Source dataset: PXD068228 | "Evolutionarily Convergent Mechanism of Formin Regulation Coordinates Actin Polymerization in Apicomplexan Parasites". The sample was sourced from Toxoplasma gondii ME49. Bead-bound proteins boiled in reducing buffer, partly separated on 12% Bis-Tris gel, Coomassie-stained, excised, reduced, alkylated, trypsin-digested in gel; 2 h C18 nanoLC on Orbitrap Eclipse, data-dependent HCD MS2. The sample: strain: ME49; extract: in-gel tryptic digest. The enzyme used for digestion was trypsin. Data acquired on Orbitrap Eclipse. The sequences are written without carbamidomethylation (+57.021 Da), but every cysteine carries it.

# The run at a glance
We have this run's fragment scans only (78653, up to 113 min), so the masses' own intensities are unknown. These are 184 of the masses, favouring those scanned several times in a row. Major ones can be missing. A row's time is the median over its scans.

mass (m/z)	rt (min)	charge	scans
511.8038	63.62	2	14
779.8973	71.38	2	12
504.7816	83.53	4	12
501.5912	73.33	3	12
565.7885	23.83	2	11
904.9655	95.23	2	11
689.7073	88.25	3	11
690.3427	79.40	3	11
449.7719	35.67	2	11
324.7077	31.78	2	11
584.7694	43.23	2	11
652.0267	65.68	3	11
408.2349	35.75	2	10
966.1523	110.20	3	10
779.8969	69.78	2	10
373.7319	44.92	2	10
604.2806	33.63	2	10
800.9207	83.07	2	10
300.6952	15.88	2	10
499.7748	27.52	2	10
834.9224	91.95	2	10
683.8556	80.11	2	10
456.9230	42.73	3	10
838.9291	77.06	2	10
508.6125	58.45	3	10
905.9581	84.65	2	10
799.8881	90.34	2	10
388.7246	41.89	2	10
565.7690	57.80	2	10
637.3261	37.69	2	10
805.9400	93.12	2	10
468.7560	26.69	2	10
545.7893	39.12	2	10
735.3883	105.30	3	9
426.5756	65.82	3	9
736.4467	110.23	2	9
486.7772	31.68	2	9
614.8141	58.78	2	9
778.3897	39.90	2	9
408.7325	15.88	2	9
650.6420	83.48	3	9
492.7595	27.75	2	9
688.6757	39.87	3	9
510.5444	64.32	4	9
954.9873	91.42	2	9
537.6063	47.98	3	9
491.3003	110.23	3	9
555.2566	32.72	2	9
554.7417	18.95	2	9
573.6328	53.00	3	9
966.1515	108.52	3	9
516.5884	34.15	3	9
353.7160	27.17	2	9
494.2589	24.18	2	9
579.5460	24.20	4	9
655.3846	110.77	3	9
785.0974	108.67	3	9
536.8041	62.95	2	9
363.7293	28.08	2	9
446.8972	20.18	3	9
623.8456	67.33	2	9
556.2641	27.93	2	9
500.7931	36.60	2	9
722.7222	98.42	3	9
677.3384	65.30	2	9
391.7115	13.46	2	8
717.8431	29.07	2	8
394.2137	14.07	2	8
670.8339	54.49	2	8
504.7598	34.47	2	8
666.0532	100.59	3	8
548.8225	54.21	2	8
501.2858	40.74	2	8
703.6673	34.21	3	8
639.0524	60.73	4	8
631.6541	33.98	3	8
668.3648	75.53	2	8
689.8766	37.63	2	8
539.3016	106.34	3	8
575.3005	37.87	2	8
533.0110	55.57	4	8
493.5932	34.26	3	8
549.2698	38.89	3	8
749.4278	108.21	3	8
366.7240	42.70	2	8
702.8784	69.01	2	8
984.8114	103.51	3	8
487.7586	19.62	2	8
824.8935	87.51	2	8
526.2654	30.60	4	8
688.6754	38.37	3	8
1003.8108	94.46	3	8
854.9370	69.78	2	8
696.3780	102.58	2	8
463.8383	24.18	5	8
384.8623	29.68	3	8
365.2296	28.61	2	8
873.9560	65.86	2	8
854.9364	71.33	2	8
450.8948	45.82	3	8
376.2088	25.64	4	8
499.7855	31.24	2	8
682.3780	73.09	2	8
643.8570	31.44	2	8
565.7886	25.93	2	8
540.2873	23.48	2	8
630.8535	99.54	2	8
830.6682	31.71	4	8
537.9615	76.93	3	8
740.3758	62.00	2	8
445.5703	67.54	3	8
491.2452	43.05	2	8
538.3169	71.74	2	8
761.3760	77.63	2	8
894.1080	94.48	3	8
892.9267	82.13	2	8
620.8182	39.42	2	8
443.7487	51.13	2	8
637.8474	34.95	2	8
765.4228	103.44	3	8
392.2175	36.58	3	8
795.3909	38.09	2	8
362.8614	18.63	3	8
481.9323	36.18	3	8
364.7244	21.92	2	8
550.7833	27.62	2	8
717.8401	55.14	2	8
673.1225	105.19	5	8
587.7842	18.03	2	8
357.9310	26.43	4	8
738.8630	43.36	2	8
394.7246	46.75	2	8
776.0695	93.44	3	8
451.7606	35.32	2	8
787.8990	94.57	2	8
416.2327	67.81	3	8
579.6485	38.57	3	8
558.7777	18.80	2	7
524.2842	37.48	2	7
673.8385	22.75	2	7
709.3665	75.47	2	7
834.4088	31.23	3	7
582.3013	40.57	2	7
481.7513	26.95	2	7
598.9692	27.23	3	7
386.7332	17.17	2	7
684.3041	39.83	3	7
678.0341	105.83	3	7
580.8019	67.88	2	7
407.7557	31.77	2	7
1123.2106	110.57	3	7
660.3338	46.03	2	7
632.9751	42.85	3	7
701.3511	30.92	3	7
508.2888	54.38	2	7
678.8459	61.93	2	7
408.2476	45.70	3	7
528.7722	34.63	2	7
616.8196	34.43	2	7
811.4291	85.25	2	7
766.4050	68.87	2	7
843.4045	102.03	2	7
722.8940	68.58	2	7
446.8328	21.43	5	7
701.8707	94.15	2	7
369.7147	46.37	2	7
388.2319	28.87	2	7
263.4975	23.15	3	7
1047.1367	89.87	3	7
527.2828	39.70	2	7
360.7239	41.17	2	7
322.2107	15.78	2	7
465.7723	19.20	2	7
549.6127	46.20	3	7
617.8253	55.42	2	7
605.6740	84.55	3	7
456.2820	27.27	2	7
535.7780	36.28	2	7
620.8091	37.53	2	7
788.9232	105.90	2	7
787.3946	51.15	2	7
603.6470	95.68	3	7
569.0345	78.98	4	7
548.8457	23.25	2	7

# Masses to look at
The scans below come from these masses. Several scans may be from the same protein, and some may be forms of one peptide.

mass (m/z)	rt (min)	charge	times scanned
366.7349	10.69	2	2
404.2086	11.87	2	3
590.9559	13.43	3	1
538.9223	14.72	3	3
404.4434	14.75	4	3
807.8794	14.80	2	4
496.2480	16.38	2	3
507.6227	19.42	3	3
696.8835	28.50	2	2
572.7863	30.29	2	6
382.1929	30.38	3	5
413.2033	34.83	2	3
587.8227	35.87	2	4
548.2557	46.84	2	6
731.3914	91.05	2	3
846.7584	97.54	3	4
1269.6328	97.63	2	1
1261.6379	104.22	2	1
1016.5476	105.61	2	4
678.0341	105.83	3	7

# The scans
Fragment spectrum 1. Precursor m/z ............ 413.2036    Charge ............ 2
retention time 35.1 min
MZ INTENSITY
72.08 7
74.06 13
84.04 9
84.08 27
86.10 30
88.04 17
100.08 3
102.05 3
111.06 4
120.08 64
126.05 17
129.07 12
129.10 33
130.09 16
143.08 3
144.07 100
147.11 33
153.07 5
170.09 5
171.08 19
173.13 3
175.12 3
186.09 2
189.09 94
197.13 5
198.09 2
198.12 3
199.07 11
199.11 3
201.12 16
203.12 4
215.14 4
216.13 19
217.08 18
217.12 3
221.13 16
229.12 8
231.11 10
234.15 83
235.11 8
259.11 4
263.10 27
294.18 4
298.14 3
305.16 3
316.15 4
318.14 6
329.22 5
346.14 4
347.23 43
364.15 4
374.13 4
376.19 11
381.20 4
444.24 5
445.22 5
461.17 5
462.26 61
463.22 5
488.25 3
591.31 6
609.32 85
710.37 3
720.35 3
Peptide matches: {"DTFDLSK": "99%"}
Fragment assignments: 74.06 Imm-T, 84.08 Imm-K-17, 86.10 Imm-L/I, 88.04 a1, 120.08 Imm-F, 129.10 y1-18, 130.09 y1-17, 147.11 y1, 173.13 int LS-28, 189.09 a2, 199.07 b2-18, 201.12 int LS, 216.13 y2-18, 217.08 b2, 217.12 y2-17, 229.12 int DL, 234.15 y2, 235.11 int FD-28, 263.10 int FD, 298.14 int DLS-18, 305.16 y5^2+, 316.15 int DLS, 329.22 y3-18, 346.14 b3-18, 347.23 y3, 364.15 b3, 376.19 int FDL, 444.24 y4-18, 461.17 b4-18, 462.26 y4, 463.22 int FDLS, 591.31 y5-18, 609.32 y5, 710.37 y6

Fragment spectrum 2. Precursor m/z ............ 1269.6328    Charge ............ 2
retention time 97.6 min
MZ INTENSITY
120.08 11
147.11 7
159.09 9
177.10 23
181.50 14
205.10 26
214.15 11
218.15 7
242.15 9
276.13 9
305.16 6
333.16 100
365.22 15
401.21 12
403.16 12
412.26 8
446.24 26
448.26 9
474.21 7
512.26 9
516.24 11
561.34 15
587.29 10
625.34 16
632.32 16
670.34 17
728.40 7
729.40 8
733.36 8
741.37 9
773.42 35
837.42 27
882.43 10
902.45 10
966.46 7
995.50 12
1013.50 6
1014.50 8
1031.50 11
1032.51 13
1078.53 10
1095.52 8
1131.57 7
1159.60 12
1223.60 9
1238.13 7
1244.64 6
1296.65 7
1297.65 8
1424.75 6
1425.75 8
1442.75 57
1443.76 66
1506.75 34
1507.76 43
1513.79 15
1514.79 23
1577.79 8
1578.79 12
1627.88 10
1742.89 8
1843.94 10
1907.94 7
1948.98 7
Peptide matches: {"GFQIWTDLAPSVKEEPDLM(ox)FAK": "99%"}
Fragment assignments: 120.08 Imm-F, 147.11 y1, 159.09 Imm-W, 177.10 a2, 205.10 b2, 214.15 int QI-28, 218.15 y2, 242.15 int QI, 276.13 int FQ, 305.16 a3, 333.16 b3, 365.22 y3, 403.16 int WTD, 412.26 int PSVK, 446.24 b4, 448.26 y4-64, 512.26 y4, 516.24 int IWTD, 561.34 y5-64, 625.34 y5, 632.32 b5, 670.34 int PSVKEE, 733.36 b6, 773.42 y7-64, 837.42 y7, 966.46 y8, 1014.50 b9-18, 1031.50 y9-64, 1032.51 b9, 1078.53 b19-18^2+, 1159.60 y10-64, 1223.60 y10, 1297.65 b12-18, 1425.75 b13-18, 1442.75 y13-64, 1443.76 b13, 1506.75 y13, 1507.76 y13 13C, 1513.79 y14-64, 1514.79 y14-64 13C, 1577.79 y14, 1578.79 y14 13C

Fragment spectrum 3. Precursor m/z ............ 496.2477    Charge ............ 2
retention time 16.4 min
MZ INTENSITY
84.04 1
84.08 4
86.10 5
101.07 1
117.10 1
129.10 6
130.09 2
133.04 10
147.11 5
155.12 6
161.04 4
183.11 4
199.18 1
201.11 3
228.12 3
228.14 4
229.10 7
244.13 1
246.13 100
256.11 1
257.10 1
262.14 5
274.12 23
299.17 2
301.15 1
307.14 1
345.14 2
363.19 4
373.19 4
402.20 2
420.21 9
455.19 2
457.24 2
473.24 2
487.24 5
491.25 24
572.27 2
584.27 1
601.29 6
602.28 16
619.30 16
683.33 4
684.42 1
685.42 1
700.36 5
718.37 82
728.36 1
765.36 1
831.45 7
Peptide matches: {"CIVQAGTDK": "99%"}
Fragment assignments: 84.04 Imm-Q-17, 84.08 Imm-K-17, 86.10 Imm-L/I, 101.07 Imm-Q, 129.10 y1-18, 130.09 y1-17, 133.04 a1, 147.11 y1, 228.14 int VQ, 244.13 y2-18, 246.13 y5^2+, 256.11 b2-18, 262.14 y2, 274.12 b2, 299.17 int VQA, 301.15 y6-18^2+, 345.14 int AGTD, 363.19 y3, 373.19 b3, 402.20 y4-18, 420.21 y4, 473.24 y5-18, 487.24 p-18^2+, 491.25 y5, 601.29 y6-18, 602.28 y6-17, 619.30 y6, 700.36 y7-18, 718.37 y7, 831.45 y8

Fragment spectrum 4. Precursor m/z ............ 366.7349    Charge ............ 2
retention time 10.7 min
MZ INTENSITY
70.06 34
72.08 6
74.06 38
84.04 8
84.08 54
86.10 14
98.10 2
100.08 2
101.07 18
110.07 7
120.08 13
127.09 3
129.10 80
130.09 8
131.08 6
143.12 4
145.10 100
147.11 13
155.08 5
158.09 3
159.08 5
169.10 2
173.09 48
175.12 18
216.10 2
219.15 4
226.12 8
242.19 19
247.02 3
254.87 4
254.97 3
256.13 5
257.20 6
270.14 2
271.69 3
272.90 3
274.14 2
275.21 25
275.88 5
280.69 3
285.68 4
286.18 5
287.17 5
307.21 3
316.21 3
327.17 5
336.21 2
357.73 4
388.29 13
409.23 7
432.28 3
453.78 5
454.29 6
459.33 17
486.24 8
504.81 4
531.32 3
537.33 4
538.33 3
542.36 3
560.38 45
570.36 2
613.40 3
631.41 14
Peptide matches: {"TATALKK": "99%"}
Fragment assignments: 74.06 a1, 84.08 Imm-K-17, 86.10 Imm-L/I, 129.10 y1-18, 130.09 y1-17, 145.10 a2, 147.11 y1, 155.08 b2-18, 173.09 b2, 242.19 int LK, 256.13 b3-18, 257.20 y2-18, 271.69 y5-18^2+, 274.14 b3, 275.21 y2, 280.69 y5^2+, 286.18 int TAL, 307.21 y6-18^2+, 316.21 y6^2+, 327.17 b4-18, 357.73 p-18^2+, 388.29 y3, 459.33 y4, 542.36 y5-18, 560.38 y5, 613.40 y6-18, 631.41 y6

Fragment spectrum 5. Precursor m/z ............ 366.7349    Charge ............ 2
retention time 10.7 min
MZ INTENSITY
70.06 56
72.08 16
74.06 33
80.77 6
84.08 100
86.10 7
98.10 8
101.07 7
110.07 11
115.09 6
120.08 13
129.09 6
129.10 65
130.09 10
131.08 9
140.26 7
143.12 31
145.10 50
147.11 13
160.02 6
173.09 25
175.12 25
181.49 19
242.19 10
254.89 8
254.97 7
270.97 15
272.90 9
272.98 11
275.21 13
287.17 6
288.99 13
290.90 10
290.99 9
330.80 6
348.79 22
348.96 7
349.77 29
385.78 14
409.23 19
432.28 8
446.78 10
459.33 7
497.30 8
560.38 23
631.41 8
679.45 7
The same precursor as scan 4 and at about the same time. Recurring here: that scan's b2, y1, y2, y4, y5 and y6.
Peptide matches: {"TATALKK": "98%"}
Fragment assignments: 74.06 a1, 84.08 Imm-K-17, 86.10 Imm-L/I, 129.10 y1-18, 130.09 y1-17, 145.10 a2, 147.11 y1, 173.09 b2, 275.21 y2, 459.33 y4, 560.38 y5, 631.41 y6

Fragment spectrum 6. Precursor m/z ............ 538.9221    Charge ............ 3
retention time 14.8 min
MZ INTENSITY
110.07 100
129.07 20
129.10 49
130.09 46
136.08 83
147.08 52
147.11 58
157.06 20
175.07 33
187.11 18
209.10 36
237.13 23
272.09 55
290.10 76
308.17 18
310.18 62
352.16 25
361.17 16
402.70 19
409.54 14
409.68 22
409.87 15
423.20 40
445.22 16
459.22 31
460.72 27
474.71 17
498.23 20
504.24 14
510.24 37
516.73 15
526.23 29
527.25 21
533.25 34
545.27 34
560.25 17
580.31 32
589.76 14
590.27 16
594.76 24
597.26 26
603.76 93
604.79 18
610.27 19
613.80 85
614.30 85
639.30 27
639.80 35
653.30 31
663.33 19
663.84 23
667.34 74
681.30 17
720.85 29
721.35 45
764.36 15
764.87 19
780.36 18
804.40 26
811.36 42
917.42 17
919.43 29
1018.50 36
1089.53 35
Peptide matches: {"SSDVHAVDHSGNVYK": "99%"}
Fragment assignments: 110.07 Imm-H, 129.10 y1-18, 130.09 y1-17, 136.08 Imm-Y, 147.08 a2, 147.11 y1, 157.06 b2-18, 175.07 b2, 209.10 int HA, 237.13 int VH, 272.09 b3-18, 290.10 b3, 308.17 int VHA, 310.18 y2, 352.16 int DVH, 402.70 y7^2+, 423.20 int DVHA, 474.71 b9^2+, 498.23 a5, 526.23 b5, 545.27 y10^2+, 580.31 y5, 594.76 b12-18^2+, 597.26 b6, 603.76 b12^2+, 613.80 y11^2+, 614.30 y11^2+ 13C, 653.30 b13^2+, 663.33 y12^2+, 663.84 y12^2+ 13C, 667.34 y6, 720.85 y13^2+, 721.35 y13^2+ 13C, 764.36 y14^2+, 764.87 y14^2+ 13C, 804.40 y7, 811.36 b8, 919.43 y8, 1018.50 y9, 1089.53 y10

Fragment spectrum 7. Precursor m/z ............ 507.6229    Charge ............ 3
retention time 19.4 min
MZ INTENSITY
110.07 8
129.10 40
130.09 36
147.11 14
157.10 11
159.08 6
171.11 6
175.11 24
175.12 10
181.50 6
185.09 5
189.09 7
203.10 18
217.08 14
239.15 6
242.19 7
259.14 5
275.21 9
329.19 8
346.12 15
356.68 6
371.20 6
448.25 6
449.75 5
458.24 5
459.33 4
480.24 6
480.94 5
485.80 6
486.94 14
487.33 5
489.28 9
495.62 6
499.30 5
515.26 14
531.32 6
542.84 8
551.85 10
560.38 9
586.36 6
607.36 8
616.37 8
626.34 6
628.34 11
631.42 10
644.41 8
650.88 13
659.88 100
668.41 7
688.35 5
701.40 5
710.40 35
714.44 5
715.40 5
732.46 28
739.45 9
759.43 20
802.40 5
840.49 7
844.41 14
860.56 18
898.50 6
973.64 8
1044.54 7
Against scan 4, the neutral mass is about 788.39 Da heavier. Shared peaks include scan 4's y1, y2, y4, y5 and y6. Moved by the same mass, divided by the ion's charge: scan 4's y6^2+ to 710.40 (y13^2+ here).
Peptide matches: {"TTSEELKTATALKK": "99%"}
Fragment assignments: 129.10 y1-18, 130.09 y1-17, 147.11 y1, 175.11 a2, 185.09 b2-18, 189.09 int TS, 203.10 b2, 217.08 int SE, 242.19 int LK, 275.21 y2, 346.12 int SEE, 459.33 y4, 542.84 y10-18^2+, 551.85 y10^2+, 560.38 y5, 607.36 y11-18^2+, 616.37 y11^2+, 631.42 y6, 650.88 y12-18^2+, 659.88 y12^2+, 701.40 y13-18^2+, 710.40 y13^2+, 714.44 y7-18, 732.46 y7, 860.56 y8, 973.64 y9

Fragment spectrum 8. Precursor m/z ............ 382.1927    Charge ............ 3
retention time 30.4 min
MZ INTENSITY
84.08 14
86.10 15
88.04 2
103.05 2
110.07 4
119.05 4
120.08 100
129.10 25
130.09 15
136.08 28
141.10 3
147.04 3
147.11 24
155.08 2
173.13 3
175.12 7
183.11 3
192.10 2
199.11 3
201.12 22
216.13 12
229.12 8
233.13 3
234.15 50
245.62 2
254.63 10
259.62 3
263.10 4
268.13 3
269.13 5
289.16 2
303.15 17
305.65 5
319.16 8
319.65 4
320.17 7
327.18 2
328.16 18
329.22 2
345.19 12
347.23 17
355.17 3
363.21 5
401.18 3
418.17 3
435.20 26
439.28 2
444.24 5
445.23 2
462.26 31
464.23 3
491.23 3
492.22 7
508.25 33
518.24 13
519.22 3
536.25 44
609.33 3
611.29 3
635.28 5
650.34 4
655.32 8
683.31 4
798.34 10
Relative to scan 1, the neutral mass is about 319.16 Da heavier. The peaks in common include scan 1's y1, y2, y3, y4 and y5. Shifted by that mass: scan 1's b2 to 536.25 (b4 here), b3 to 683.31 (b5 here).
Peptide matches: {"YRDTFDLSK": "99%"}
Fragment assignments: 84.08 Imm-K-17, 86.10 Imm-L/I, 88.04 Imm-D, 120.08 Imm-F, 129.10 y1-18, 130.09 y1-17, 136.08 Imm-Y, 147.11 y1, 173.13 int LS-28, 183.11 int LS-18, 201.12 int LS, 216.13 y2-18, 229.12 int DL, 234.15 y2, 259.62 b4-18^2+, 263.10 int FD, 303.15 b2-17, 320.17 b2, 329.22 y3-18, 347.23 y3, 418.17 b3-17, 435.20 b3, 444.24 y4-18, 445.23 y4-17, 462.26 y4, 508.25 a4, 518.24 b4-18, 519.22 b4-17, 536.25 b4, 609.33 y5, 655.32 a5, 683.31 b5, 798.34 b6

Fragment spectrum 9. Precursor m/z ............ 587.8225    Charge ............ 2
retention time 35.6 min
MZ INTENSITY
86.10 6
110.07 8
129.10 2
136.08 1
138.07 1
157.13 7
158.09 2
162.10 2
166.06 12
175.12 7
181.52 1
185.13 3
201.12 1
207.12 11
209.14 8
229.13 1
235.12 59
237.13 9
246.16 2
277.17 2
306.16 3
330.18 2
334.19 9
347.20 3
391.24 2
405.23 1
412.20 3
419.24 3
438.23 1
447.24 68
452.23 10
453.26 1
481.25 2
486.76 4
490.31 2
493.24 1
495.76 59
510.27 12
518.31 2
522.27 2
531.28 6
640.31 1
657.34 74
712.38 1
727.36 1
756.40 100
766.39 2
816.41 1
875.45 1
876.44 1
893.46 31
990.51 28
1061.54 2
Peptide matches: {"LAPHVFYTAR": "99%"}
Fragment assignments: 86.10 Imm-L/I, 110.07 Imm-H, 136.08 Imm-Y, 157.13 a2, 158.09 y1-17, 175.12 y1, 185.13 b2, 207.12 int PH-28, 209.14 int HV-28, 229.13 y2-17, 235.12 int PH, 237.13 int HV, 246.16 y2, 306.16 int APH, 330.18 y3-17, 334.19 int PHV, 347.20 y3, 391.24 a4, 405.23 int APHV, 419.24 b4, 438.23 y7-18^2+, 447.24 y7^2+, 481.25 int PHVF, 486.76 y8-18^2+, 490.31 a5, 493.24 y4-17, 495.76 y8^2+, 510.27 y4, 518.31 b5, 522.27 y9-18^2+, 531.28 y9^2+, 640.31 y5-17, 657.34 y5, 756.40 y6, 875.45 y7-18, 876.44 y7-17, 893.46 y7, 990.51 y8

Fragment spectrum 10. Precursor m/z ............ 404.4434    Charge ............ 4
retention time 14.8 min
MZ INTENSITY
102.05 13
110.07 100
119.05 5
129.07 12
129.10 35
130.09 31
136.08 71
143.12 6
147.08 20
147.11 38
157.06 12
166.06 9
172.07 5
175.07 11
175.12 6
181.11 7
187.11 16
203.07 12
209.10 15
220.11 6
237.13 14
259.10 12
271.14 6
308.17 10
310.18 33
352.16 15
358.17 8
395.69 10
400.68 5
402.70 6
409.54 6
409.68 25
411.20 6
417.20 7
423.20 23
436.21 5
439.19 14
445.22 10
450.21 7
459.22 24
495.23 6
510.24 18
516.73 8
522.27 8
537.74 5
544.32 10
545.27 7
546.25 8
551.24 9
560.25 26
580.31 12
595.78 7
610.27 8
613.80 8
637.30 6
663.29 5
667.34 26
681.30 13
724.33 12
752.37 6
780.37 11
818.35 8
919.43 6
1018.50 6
Same neutral mass as scan 6, at another charge and at about the same time. Shared peaks include scan 6's y2, y5, y6, y7^2+, y8, y9, y10^2+ and y11^2+.
Peptide matches: {"SSDVHAVDHSGNVYK": "99%"}
Fragment assignments: 110.07 Imm-H, 129.10 y1-18, 130.09 y1-17, 136.08 Imm-Y, 147.08 a2, 147.11 y1, 157.06 b2-18, 172.07 int GN, 175.07 b2, 181.11 int HA-28, 203.07 int SD, 209.10 int HA, 259.10 int SGN, 271.14 int GNV, 308.17 int VHA, 310.18 y2, 352.16 int DVH, 358.17 int SGNV, 402.70 y7^2+, 409.54 y11^3+, 423.20 int DVHA, 439.19 int SDVH, 537.74 b11-18^2+, 545.27 y10^2+, 580.31 y5, 613.80 y11^2+, 667.34 y6, 919.43 y8, 1018.50 y9

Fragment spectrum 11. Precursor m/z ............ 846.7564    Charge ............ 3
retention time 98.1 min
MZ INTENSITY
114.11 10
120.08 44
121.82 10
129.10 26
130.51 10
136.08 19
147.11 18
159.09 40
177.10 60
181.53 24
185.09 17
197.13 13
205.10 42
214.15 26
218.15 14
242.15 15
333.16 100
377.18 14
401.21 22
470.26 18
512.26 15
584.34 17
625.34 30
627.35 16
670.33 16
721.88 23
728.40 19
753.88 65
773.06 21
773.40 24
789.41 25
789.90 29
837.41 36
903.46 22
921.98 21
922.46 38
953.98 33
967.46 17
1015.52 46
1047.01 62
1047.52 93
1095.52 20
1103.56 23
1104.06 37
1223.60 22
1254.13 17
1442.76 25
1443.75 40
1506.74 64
Same neutral mass as scan 2, in a different charge state and at about the same time. Shared peaks include that scan's b13, y1, y2, y4, y5, y7, y10 and y13.
Peptide matches: {"GFQIWTDLAPSVKEEPDLM(ox)FAK": "99%"}
Fragment assignments: 120.08 Imm-F, 129.10 y1-18, 147.11 y1, 159.09 Imm-W, 177.10 a2, 185.09 int PS, 205.10 b2, 214.15 int QI-28, 218.15 y2, 242.15 int QI, 333.16 b3, 512.26 y4, 625.34 y5, 721.88 y13-64^2+, 753.88 y13^2+, 789.41 y14^2+, 837.41 y7, 903.46 y16^2+, 921.98 y17-64^2+, 953.98 y17^2+, 1047.01 y18^2+, 1047.52 y18^2+ 13C, 1095.52 y9, 1103.56 y19^2+, 1104.06 y19^2+ 13C, 1223.60 y10, 1442.76 y13-64, 1443.75 b13, 1506.74 y13

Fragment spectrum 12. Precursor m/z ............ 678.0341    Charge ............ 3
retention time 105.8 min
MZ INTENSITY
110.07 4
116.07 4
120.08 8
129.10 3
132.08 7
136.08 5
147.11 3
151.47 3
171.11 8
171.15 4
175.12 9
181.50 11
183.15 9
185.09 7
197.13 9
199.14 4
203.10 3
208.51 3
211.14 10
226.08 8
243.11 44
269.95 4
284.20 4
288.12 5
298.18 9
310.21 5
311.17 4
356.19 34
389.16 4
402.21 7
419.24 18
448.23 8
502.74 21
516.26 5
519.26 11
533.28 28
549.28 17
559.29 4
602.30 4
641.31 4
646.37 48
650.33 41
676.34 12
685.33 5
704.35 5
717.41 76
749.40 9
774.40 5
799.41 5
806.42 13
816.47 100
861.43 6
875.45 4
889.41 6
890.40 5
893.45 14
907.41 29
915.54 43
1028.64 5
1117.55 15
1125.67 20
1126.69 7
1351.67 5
Peptide matches: {"NQIYTTADPLVVAINPFR": "99%"}
Fragment assignments: 120.08 Imm-F, 136.08 Imm-Y, 171.11 int VA, 171.15 int VV-28, 175.12 y1, 183.15 int PL-28, 185.09 int TT-18, 199.14 int VV, 203.10 int TT, 211.14 int PL, 226.08 b2-17, 243.11 b2, 284.20 int VAI, 288.12 int TAD, 310.21 int PLV, 356.19 b3, 389.16 int TTAD, 402.21 y3-17, 419.24 y3, 516.26 y4-17, 519.26 b4, 533.28 y4, 602.30 b5-18, 646.37 y5, 717.41 y6, 816.47 y7, 889.41 b8-18, 907.41 b8, 915.54 y8, 1028.64 y9, 1117.55 b10, 1125.67 y10

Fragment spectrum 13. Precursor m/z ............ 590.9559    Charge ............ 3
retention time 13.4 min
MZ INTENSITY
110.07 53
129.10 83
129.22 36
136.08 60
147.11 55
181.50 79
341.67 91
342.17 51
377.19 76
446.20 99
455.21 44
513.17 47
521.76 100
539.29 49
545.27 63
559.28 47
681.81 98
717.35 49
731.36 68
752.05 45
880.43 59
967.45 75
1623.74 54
Compared with scan 6, this peptide measures about 156.10 Da heavier. Shared peaks include scan 6's y1. Shifted by that mass, divided by the ion's charge: that scan's b3 to 446.20 (b4 here), b8 to 967.45 (b9 here), b12^2+ to 681.81 (b13^2+ here).
Peptide matches: {"RSSDVHAVDHSGNVYK": "90%"}
Fragment assignments: 110.07 Imm-H, 129.10 y1-18, 136.08 Imm-Y, 147.11 y1, 341.67 b6^2+, 377.19 b7^2+, 446.20 b4, 545.27 b5, 681.81 b13^2+, 967.45 b9

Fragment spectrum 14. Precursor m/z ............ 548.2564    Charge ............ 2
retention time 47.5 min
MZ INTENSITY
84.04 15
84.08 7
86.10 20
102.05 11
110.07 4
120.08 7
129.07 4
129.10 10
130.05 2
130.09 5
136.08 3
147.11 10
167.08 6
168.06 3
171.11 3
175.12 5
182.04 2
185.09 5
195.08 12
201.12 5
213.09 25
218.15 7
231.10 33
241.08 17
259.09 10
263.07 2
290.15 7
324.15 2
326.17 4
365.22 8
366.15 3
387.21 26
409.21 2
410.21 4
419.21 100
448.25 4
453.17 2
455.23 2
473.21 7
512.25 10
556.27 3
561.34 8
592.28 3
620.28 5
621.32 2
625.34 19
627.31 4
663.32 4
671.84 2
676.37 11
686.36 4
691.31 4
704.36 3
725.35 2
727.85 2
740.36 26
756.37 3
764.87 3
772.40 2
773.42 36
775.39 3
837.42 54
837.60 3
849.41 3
Against scan 11, the neutral mass is about 1442.75 Da lighter. The peaks in common include scan 11's y1, y2, y4, y5 and y7.
Peptide matches: {"EEPDLM(ox)FAK": "99%"}
Fragment assignments: 84.04 Imm-E-18, 84.08 Imm-K-17, 86.10 Imm-L/I, 102.05 a1, 120.08 Imm-F, 129.10 y1-18, 130.09 y1-17, 147.11 y1, 185.09 int PD-28, 201.12 y2-17, 213.09 int PD, 218.15 y2, 231.10 a2, 241.08 b2-18, 259.09 b2, 326.17 int PDL, 365.22 y3, 366.15 int M(ox)FA, 387.21 y7-64^2+, 410.21 y7-18^2+, 419.21 y7^2+, 448.25 y4-64, 473.21 int PDLM(ox), 512.25 y4, 561.34 y5-64, 620.28 int PDLM(ox)F, 625.34 y5, 676.37 y6-64, 691.31 int PDLM(ox)FA, 740.36 y6, 773.42 y7-64, 837.42 y7

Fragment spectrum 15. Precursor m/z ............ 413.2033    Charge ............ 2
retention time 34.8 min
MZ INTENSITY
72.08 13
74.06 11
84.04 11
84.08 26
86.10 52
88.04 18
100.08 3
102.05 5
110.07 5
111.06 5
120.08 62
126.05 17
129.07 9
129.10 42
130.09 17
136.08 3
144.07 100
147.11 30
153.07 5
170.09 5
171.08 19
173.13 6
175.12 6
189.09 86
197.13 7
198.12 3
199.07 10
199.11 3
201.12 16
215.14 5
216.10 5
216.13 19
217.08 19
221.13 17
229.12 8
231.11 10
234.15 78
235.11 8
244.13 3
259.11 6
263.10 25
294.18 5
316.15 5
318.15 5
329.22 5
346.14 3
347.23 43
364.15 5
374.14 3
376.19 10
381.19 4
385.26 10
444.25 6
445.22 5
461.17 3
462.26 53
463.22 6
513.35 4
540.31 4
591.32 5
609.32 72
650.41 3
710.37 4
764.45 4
The same precursor as scan 1 and at about the same time. Recurring here: that scan's b2, b3, y1, y2, y3, y4, y5 and y6.
Peptide matches: {"DTFDLSK": "99%"}
Fragment assignments: 74.06 Imm-T, 84.08 Imm-K-17, 86.10 Imm-L/I, 88.04 a1, 120.08 Imm-F, 129.10 y1-18, 130.09 y1-17, 147.11 y1, 173.13 int LS-28, 189.09 a2, 199.07 b2-18, 201.12 int LS, 216.13 y2-18, 217.08 b2, 229.12 int DL, 234.15 y2, 235.11 int FD-28, 263.10 int FD, 316.15 int DLS, 329.22 y3-18, 346.14 b3-18, 347.23 y3, 364.15 b3, 376.19 int FDL, 444.25 y4-18, 461.17 b4-18, 462.26 y4, 463.22 int FDLS, 591.32 y5-18, 609.32 y5, 710.37 y6

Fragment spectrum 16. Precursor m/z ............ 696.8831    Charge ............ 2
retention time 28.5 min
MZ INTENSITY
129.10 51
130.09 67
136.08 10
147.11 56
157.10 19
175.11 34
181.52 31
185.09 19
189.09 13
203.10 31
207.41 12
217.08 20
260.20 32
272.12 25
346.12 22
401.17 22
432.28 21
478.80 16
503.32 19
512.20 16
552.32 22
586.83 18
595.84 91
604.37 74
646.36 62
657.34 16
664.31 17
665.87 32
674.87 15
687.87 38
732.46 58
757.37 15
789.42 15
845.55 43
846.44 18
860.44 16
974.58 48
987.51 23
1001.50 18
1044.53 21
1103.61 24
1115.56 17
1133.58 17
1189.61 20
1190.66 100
Against scan 7, the neutral mass is about 128.10 Da lighter. Shared peaks include that scan's b2 and y1. Moved by the same mass: scan 7's y5 to 432.28 (y4 here), y6 to 503.32 (y5 here), y7 to 604.37 (y6 here), y8 to 732.46 (y7 here), y9 to 845.55 (y8 here).
Peptide matches: {"TTSEELKTATALK": "99%"}
Fragment assignments: 129.10 y1-18, 130.09 y1-17, 147.11 y1, 175.11 a2, 185.09 b2-18, 189.09 int TS, 203.10 b2, 217.08 int SE, 260.20 y2, 272.12 b3-18, 346.12 int SEE, 401.17 b4-18, 432.28 y4, 478.80 y9-18^2+, 503.32 y5, 552.32 y10^2+, 586.83 y11-18^2+, 595.84 y11^2+, 604.37 y6, 646.36 y12^2+, 687.87 p-18^2+, 732.46 y7, 845.55 y8, 974.58 y9, 1044.53 b10-18, 1115.56 b11-18, 1133.58 b11, 1190.66 y11

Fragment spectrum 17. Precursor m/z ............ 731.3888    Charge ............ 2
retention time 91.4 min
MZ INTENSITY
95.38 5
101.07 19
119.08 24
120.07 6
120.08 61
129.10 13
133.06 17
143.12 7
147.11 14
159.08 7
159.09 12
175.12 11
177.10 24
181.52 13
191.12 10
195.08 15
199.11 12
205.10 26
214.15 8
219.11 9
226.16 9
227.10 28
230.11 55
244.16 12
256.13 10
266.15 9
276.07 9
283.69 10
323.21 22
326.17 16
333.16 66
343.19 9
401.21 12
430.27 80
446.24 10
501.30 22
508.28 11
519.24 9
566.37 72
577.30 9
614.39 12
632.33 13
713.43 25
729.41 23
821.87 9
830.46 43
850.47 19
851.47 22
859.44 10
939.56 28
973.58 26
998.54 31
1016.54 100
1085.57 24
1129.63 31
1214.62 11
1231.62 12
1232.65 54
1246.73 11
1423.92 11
Against scan 11, this peptide measures about 1076.48 Da lighter. Shared peaks include that scan's b2, b3 and y1. Shifted by that mass: scan 11's y13 to 430.27 (y4 here).
Peptide matches: {"GFQIWTDLAPSVK": "99%"}
Fragment assignments: 101.07 Imm-Q, 120.08 Imm-F, 129.10 y1-18, 147.11 y1, 159.09 Imm-W, 177.10 a2, 205.10 b2, 256.13 int APS, 333.16 b3, 430.27 y4, 446.24 b4, 501.30 y5, 614.39 y6, 632.33 b5, 729.41 y7, 830.46 y8, 998.54 y9-18, 1016.54 y9, 1129.63 y10

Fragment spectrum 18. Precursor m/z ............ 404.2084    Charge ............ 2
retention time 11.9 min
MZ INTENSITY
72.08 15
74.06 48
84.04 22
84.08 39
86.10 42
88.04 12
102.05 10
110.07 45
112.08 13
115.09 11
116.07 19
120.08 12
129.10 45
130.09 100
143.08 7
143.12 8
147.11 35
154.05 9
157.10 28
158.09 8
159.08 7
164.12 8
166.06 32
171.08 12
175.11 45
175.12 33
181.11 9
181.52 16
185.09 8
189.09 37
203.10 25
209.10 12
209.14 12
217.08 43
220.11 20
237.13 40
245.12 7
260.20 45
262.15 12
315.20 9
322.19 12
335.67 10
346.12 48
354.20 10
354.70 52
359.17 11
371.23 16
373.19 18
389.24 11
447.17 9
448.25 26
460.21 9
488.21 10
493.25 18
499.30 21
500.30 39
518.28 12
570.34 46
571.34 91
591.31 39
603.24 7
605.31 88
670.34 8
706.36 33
Relative to scan 16, this peptide measures about 585.35 Da lighter. Recurring here: scan 16's b2, y1 and y2. Shifted by that mass: that scan's y9 to 389.24 (y3 here), y11 to 605.31 (y5 here).
Peptide matches: {"TTSEELK": "99%"}
Fragment assignments: 74.06 a1, 84.04 Imm-E-18, 84.08 Imm-K-17, 86.10 Imm-L/I, 102.05 Imm-E, 129.10 y1-18, 130.09 y1-17, 147.11 y1, 175.11 a2, 185.09 b2-18, 203.10 b2, 260.20 y2, 346.12 int SEE, 371.23 y3-18, 389.24 y3, 447.17 int TSEE, 518.28 y4, 605.31 y5, 706.36 y6

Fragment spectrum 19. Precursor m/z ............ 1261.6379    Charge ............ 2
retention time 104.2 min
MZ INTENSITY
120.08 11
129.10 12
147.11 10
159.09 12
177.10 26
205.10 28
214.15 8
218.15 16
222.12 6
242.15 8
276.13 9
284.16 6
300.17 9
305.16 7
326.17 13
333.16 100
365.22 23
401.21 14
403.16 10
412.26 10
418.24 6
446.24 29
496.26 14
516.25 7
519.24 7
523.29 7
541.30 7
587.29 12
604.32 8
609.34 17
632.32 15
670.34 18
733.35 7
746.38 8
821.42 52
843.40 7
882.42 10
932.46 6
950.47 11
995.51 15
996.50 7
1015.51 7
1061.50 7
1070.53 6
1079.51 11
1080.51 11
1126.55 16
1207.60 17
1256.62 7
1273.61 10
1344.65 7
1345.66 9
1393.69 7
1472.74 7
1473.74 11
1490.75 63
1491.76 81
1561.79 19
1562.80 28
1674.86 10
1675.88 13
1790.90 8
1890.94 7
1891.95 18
Compared with scan 11, this peptide measures about 15.99 Da lighter. Recurring here: scan 11's b2, b3, y1 and y2. Moved by the same mass: scan 11's y4 to 496.26, y5 to 609.34, y7 to 821.42, y9 to 1079.51, y10 to 1207.60.
Peptide matches: {"GFQIWTDLAPSVKEEPDLMFAK": "99%"}
Fragment assignments: 120.08 Imm-F, 129.10 y1-18, 147.11 y1, 159.09 Imm-W, 177.10 a2, 205.10 b2, 214.15 int QI-28, 218.15 y2, 242.15 int QI, 276.13 int FQ, 284.16 int PSV, 300.17 int IW, 305.16 a3, 326.17 int PDL, 333.16 b3, 365.22 y3, 403.16 int WTD, 412.26 int PSVK, 418.24 a4, 446.24 b4, 496.26 y4, 516.25 int IWTD, 541.30 int PSVKE, 609.34 y5, 632.32 b5, 670.34 int PSVKEE, 821.42 y7, 932.46 y8-18, 950.47 y8, 1061.50 y9-18, 1070.53 b19-18^2+, 1079.51 y9, 1080.51 y9 13C, 1207.60 y10, 1393.69 y12, 1472.74 y13-18, 1473.74 y13-18 13C, 1490.75 y13, 1491.76 y13 13C, 1561.79 y14, 1562.80 y14 13C, 1674.86 y15, 1675.88 y15 13C, 1890.94 y17

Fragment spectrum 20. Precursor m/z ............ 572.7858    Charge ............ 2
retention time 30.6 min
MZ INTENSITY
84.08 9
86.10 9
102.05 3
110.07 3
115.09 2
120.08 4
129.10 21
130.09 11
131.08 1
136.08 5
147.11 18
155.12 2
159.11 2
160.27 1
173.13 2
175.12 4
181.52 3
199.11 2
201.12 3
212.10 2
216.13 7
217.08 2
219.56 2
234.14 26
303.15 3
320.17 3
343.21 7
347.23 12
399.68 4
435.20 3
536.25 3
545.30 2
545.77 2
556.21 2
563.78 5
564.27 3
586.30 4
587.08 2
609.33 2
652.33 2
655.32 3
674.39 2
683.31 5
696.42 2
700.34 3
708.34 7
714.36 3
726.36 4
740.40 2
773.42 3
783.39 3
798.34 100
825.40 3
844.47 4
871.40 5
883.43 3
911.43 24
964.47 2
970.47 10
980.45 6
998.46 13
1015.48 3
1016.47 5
Same neutral mass as scan 8, at another charge and at about the same time. Recurring here: scan 8's b3, b4, b5, b6, y1, y2, y3 and y5.
Peptide matches: {"YRDTFDLSK": "99%"}
Fragment assignments: 84.08 Imm-K-17, 86.10 Imm-L/I, 120.08 Imm-F, 129.10 y1-18, 130.09 y1-17, 136.08 Imm-Y, 147.11 y1, 173.13 int LS-28, 201.12 int LS, 216.13 y2-18, 217.08 int DT, 234.14 y2, 303.15 b2-17, 320.17 b2, 347.23 y3, 399.68 b6^2+, 435.20 b3, 536.25 b4, 563.78 p-18^2+, 564.27 p-17^2+, 609.33 y5, 655.32 a5, 683.31 b5, 798.34 b6, 825.40 y7, 883.43 a7, 911.43 b7, 964.47 y8-17, 970.47 a8, 980.45 b8-18, 998.46 b8

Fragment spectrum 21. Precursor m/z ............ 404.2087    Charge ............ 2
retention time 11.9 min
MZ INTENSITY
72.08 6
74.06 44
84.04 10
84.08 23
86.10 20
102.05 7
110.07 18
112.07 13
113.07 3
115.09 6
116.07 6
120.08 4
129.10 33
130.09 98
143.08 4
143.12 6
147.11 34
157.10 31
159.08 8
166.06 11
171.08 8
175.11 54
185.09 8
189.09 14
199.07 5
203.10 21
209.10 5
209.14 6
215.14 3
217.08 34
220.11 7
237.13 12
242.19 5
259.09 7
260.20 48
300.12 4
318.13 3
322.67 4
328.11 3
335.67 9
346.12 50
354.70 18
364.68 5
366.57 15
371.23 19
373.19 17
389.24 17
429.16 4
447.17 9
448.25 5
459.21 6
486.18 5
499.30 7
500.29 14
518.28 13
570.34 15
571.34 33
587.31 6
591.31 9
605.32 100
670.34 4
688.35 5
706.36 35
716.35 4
The same precursor as scan 18 and at about the same time. The peaks in common include scan 18's b2, y1, y2, y3, y4, y5 and y6.
Peptide matches: {"TTSEELK": "99%"}
Fragment assignments: 74.06 a1, 84.04 Imm-E-18, 84.08 Imm-K-17, 86.10 Imm-L/I, 102.05 Imm-E, 129.10 y1-18, 130.09 y1-17, 147.11 y1, 171.08 int TS-18, 175.11 a2, 185.09 b2-18, 189.09 int TS, 199.07 int SE-18, 203.10 b2, 217.08 int SE, 242.19 y2-18, 259.09 int EE, 260.20 y2, 300.12 int TSE-18, 318.13 int TSE, 328.11 int SEE-18, 346.12 int SEE, 371.23 y3-18, 389.24 y3, 447.17 int TSEE, 459.21 int SEEL, 518.28 y4, 587.31 y5-18, 605.32 y5, 688.35 y6-18, 706.36 y6

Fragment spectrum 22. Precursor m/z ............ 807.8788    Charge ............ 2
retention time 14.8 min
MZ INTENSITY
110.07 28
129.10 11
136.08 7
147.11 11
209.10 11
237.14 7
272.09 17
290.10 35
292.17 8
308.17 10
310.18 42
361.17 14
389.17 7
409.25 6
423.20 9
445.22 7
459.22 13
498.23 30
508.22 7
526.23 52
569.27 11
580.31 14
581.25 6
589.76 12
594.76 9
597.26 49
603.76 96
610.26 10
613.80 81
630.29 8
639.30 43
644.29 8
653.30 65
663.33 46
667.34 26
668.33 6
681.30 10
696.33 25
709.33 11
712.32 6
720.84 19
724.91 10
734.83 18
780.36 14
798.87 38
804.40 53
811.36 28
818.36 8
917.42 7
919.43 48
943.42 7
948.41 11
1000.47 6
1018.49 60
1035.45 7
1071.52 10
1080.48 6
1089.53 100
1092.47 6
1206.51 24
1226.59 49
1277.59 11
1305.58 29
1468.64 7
The same neutral mass as scan 6, in a different charge state and at about the same time. Shared peaks include scan 6's y6, y7, y8, y9, y10, y11^2+, y12^2+ and y13^2+.
Peptide matches: {"SSDVHAVDHSGNVYK": "99%"}
Fragment assignments: 110.07 Imm-H, 129.10 y1-18, 136.08 Imm-Y, 147.11 y1, 209.10 int HA, 237.14 int VH, 272.09 b3-18, 290.10 b3, 292.17 y2-18, 308.17 int VHA, 310.18 y2, 361.17 a4, 389.17 b4, 409.25 y3, 423.20 int DVHA, 498.23 a5, 508.22 b5-18, 526.23 b5, 569.27 a6, 580.31 y5, 594.76 b12-18^2+, 597.26 b6, 603.76 b12^2+, 613.80 y11^2+, 644.29 b13-18^2+, 653.30 b13^2+, 663.33 y12^2+, 667.34 y6, 668.33 a7, 696.33 b7, 720.84 y13^2+, 734.83 b14^2+, 798.87 p-18^2+, 804.40 y7, 811.36 b8, 919.43 y8, 948.41 b9, 1018.49 y9, 1035.45 b10, 1071.52 y10-18, 1089.53 y10, 1092.47 b11, 1206.51 b12, 1226.59 y11, 1277.59 a13, 1305.58 b13, 1468.64 b14

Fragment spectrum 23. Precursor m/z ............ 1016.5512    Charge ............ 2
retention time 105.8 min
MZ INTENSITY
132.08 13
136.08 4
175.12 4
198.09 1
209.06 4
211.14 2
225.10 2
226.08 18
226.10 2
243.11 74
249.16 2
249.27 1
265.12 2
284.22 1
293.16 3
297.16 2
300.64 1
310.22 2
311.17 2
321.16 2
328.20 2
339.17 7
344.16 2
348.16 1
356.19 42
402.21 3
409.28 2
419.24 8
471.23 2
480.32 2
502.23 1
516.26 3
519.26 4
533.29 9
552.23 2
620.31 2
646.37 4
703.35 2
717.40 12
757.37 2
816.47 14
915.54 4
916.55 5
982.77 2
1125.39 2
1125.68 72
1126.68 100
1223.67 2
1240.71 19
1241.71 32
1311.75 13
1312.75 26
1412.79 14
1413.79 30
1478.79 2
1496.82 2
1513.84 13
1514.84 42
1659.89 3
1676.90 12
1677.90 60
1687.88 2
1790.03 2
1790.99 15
The same neutral mass as scan 12, in a different charge state and at about the same time. Recurring here: that scan's y1, y3, y4, y5, y6, y7, y8 and y10.
Peptide matches: {"NQIYTTADPLVVAINPFR": "99%"}
Fragment assignments: 136.08 Imm-Y, 175.12 y1, 211.14 int PL, 225.10 b2-18, 226.08 b2-17, 243.11 b2, 265.12 int YT, 310.22 int PLV, 328.20 a3, 339.17 b3-17, 356.19 b3, 402.21 y3-17, 409.28 int PLVV, 419.24 y3, 480.32 int PLVVA, 502.23 b4-17, 516.26 y4-17, 519.26 b4, 533.29 y4, 620.31 b5, 646.37 y5, 717.40 y6, 816.47 y7, 915.54 y8, 916.55 y8 13C, 1125.68 y10, 1126.68 y10 13C, 1223.67 y11-17, 1240.71 y11, 1311.75 y12, 1412.79 y13, 1496.82 y14-17, 1513.84 y14, 1676.90 y15

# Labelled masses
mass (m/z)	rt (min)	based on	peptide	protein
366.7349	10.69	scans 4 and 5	TATALKK	Myosin-A (O00934)
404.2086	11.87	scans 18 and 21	TTSEELK	Myosin-A (O00934)
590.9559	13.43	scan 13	RSSDVHAVDHSGNVYK	Myosin-A (O00934)
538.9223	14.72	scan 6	SSDVHAVDHSGNVYK	Myosin-A (O00934)
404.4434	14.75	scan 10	SSDVHAVDHSGNVYK	Myosin-A (O00934)
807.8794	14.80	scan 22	SSDVHAVDHSGNVYK	Myosin-A (O00934)
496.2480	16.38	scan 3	CIVQAGTDK	Myosin-A (O00934)
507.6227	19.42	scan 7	TTSEELKTATALKK	Myosin-A (O00934)
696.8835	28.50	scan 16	TTSEELKTATALK	Myosin-A (O00934)
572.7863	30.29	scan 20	YRDTFDLSK	Myosin-A (O00934)
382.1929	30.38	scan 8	YRDTFDLSK	Myosin-A (O00934)
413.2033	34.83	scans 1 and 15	DTFDLSK	Myosin-A (O00934)
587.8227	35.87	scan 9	LAPHVFYTAR	Myosin-A (O00934)
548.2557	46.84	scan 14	EEPDLM(ox)FAK	Myosin-A (O00934)
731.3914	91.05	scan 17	GFQIWTDLAPSVK	Myosin-A (O00934)
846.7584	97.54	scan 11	GFQIWTDLAPSVKEEPDLM(ox)FAK	Myosin-A (O00934)
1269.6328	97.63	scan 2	GFQIWTDLAPSVKEEPDLM(ox)FAK	Myosin-A (O00934)
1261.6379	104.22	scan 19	GFQIWTDLAPSVKEEPDLMFAK	Myosin-A (O00934)
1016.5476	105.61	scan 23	NQIYTTADPLVVAINPFR	Myosin-A (O00934)
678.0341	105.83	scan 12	NQIYTTADPLVVAINPFR	Myosin-A (O00934)

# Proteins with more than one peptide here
- Scans 1, 2, 3, 4, 5, 6, 7, 8, 9, 10, 11, 12, 13, 14, 15, 16, 17, 18, 19, 20, 21, 22 and 23: 14 peptides of Myosin-A (O00934). These scans cover residues 5-65, 126-143 and 156-174 of its 831 residues.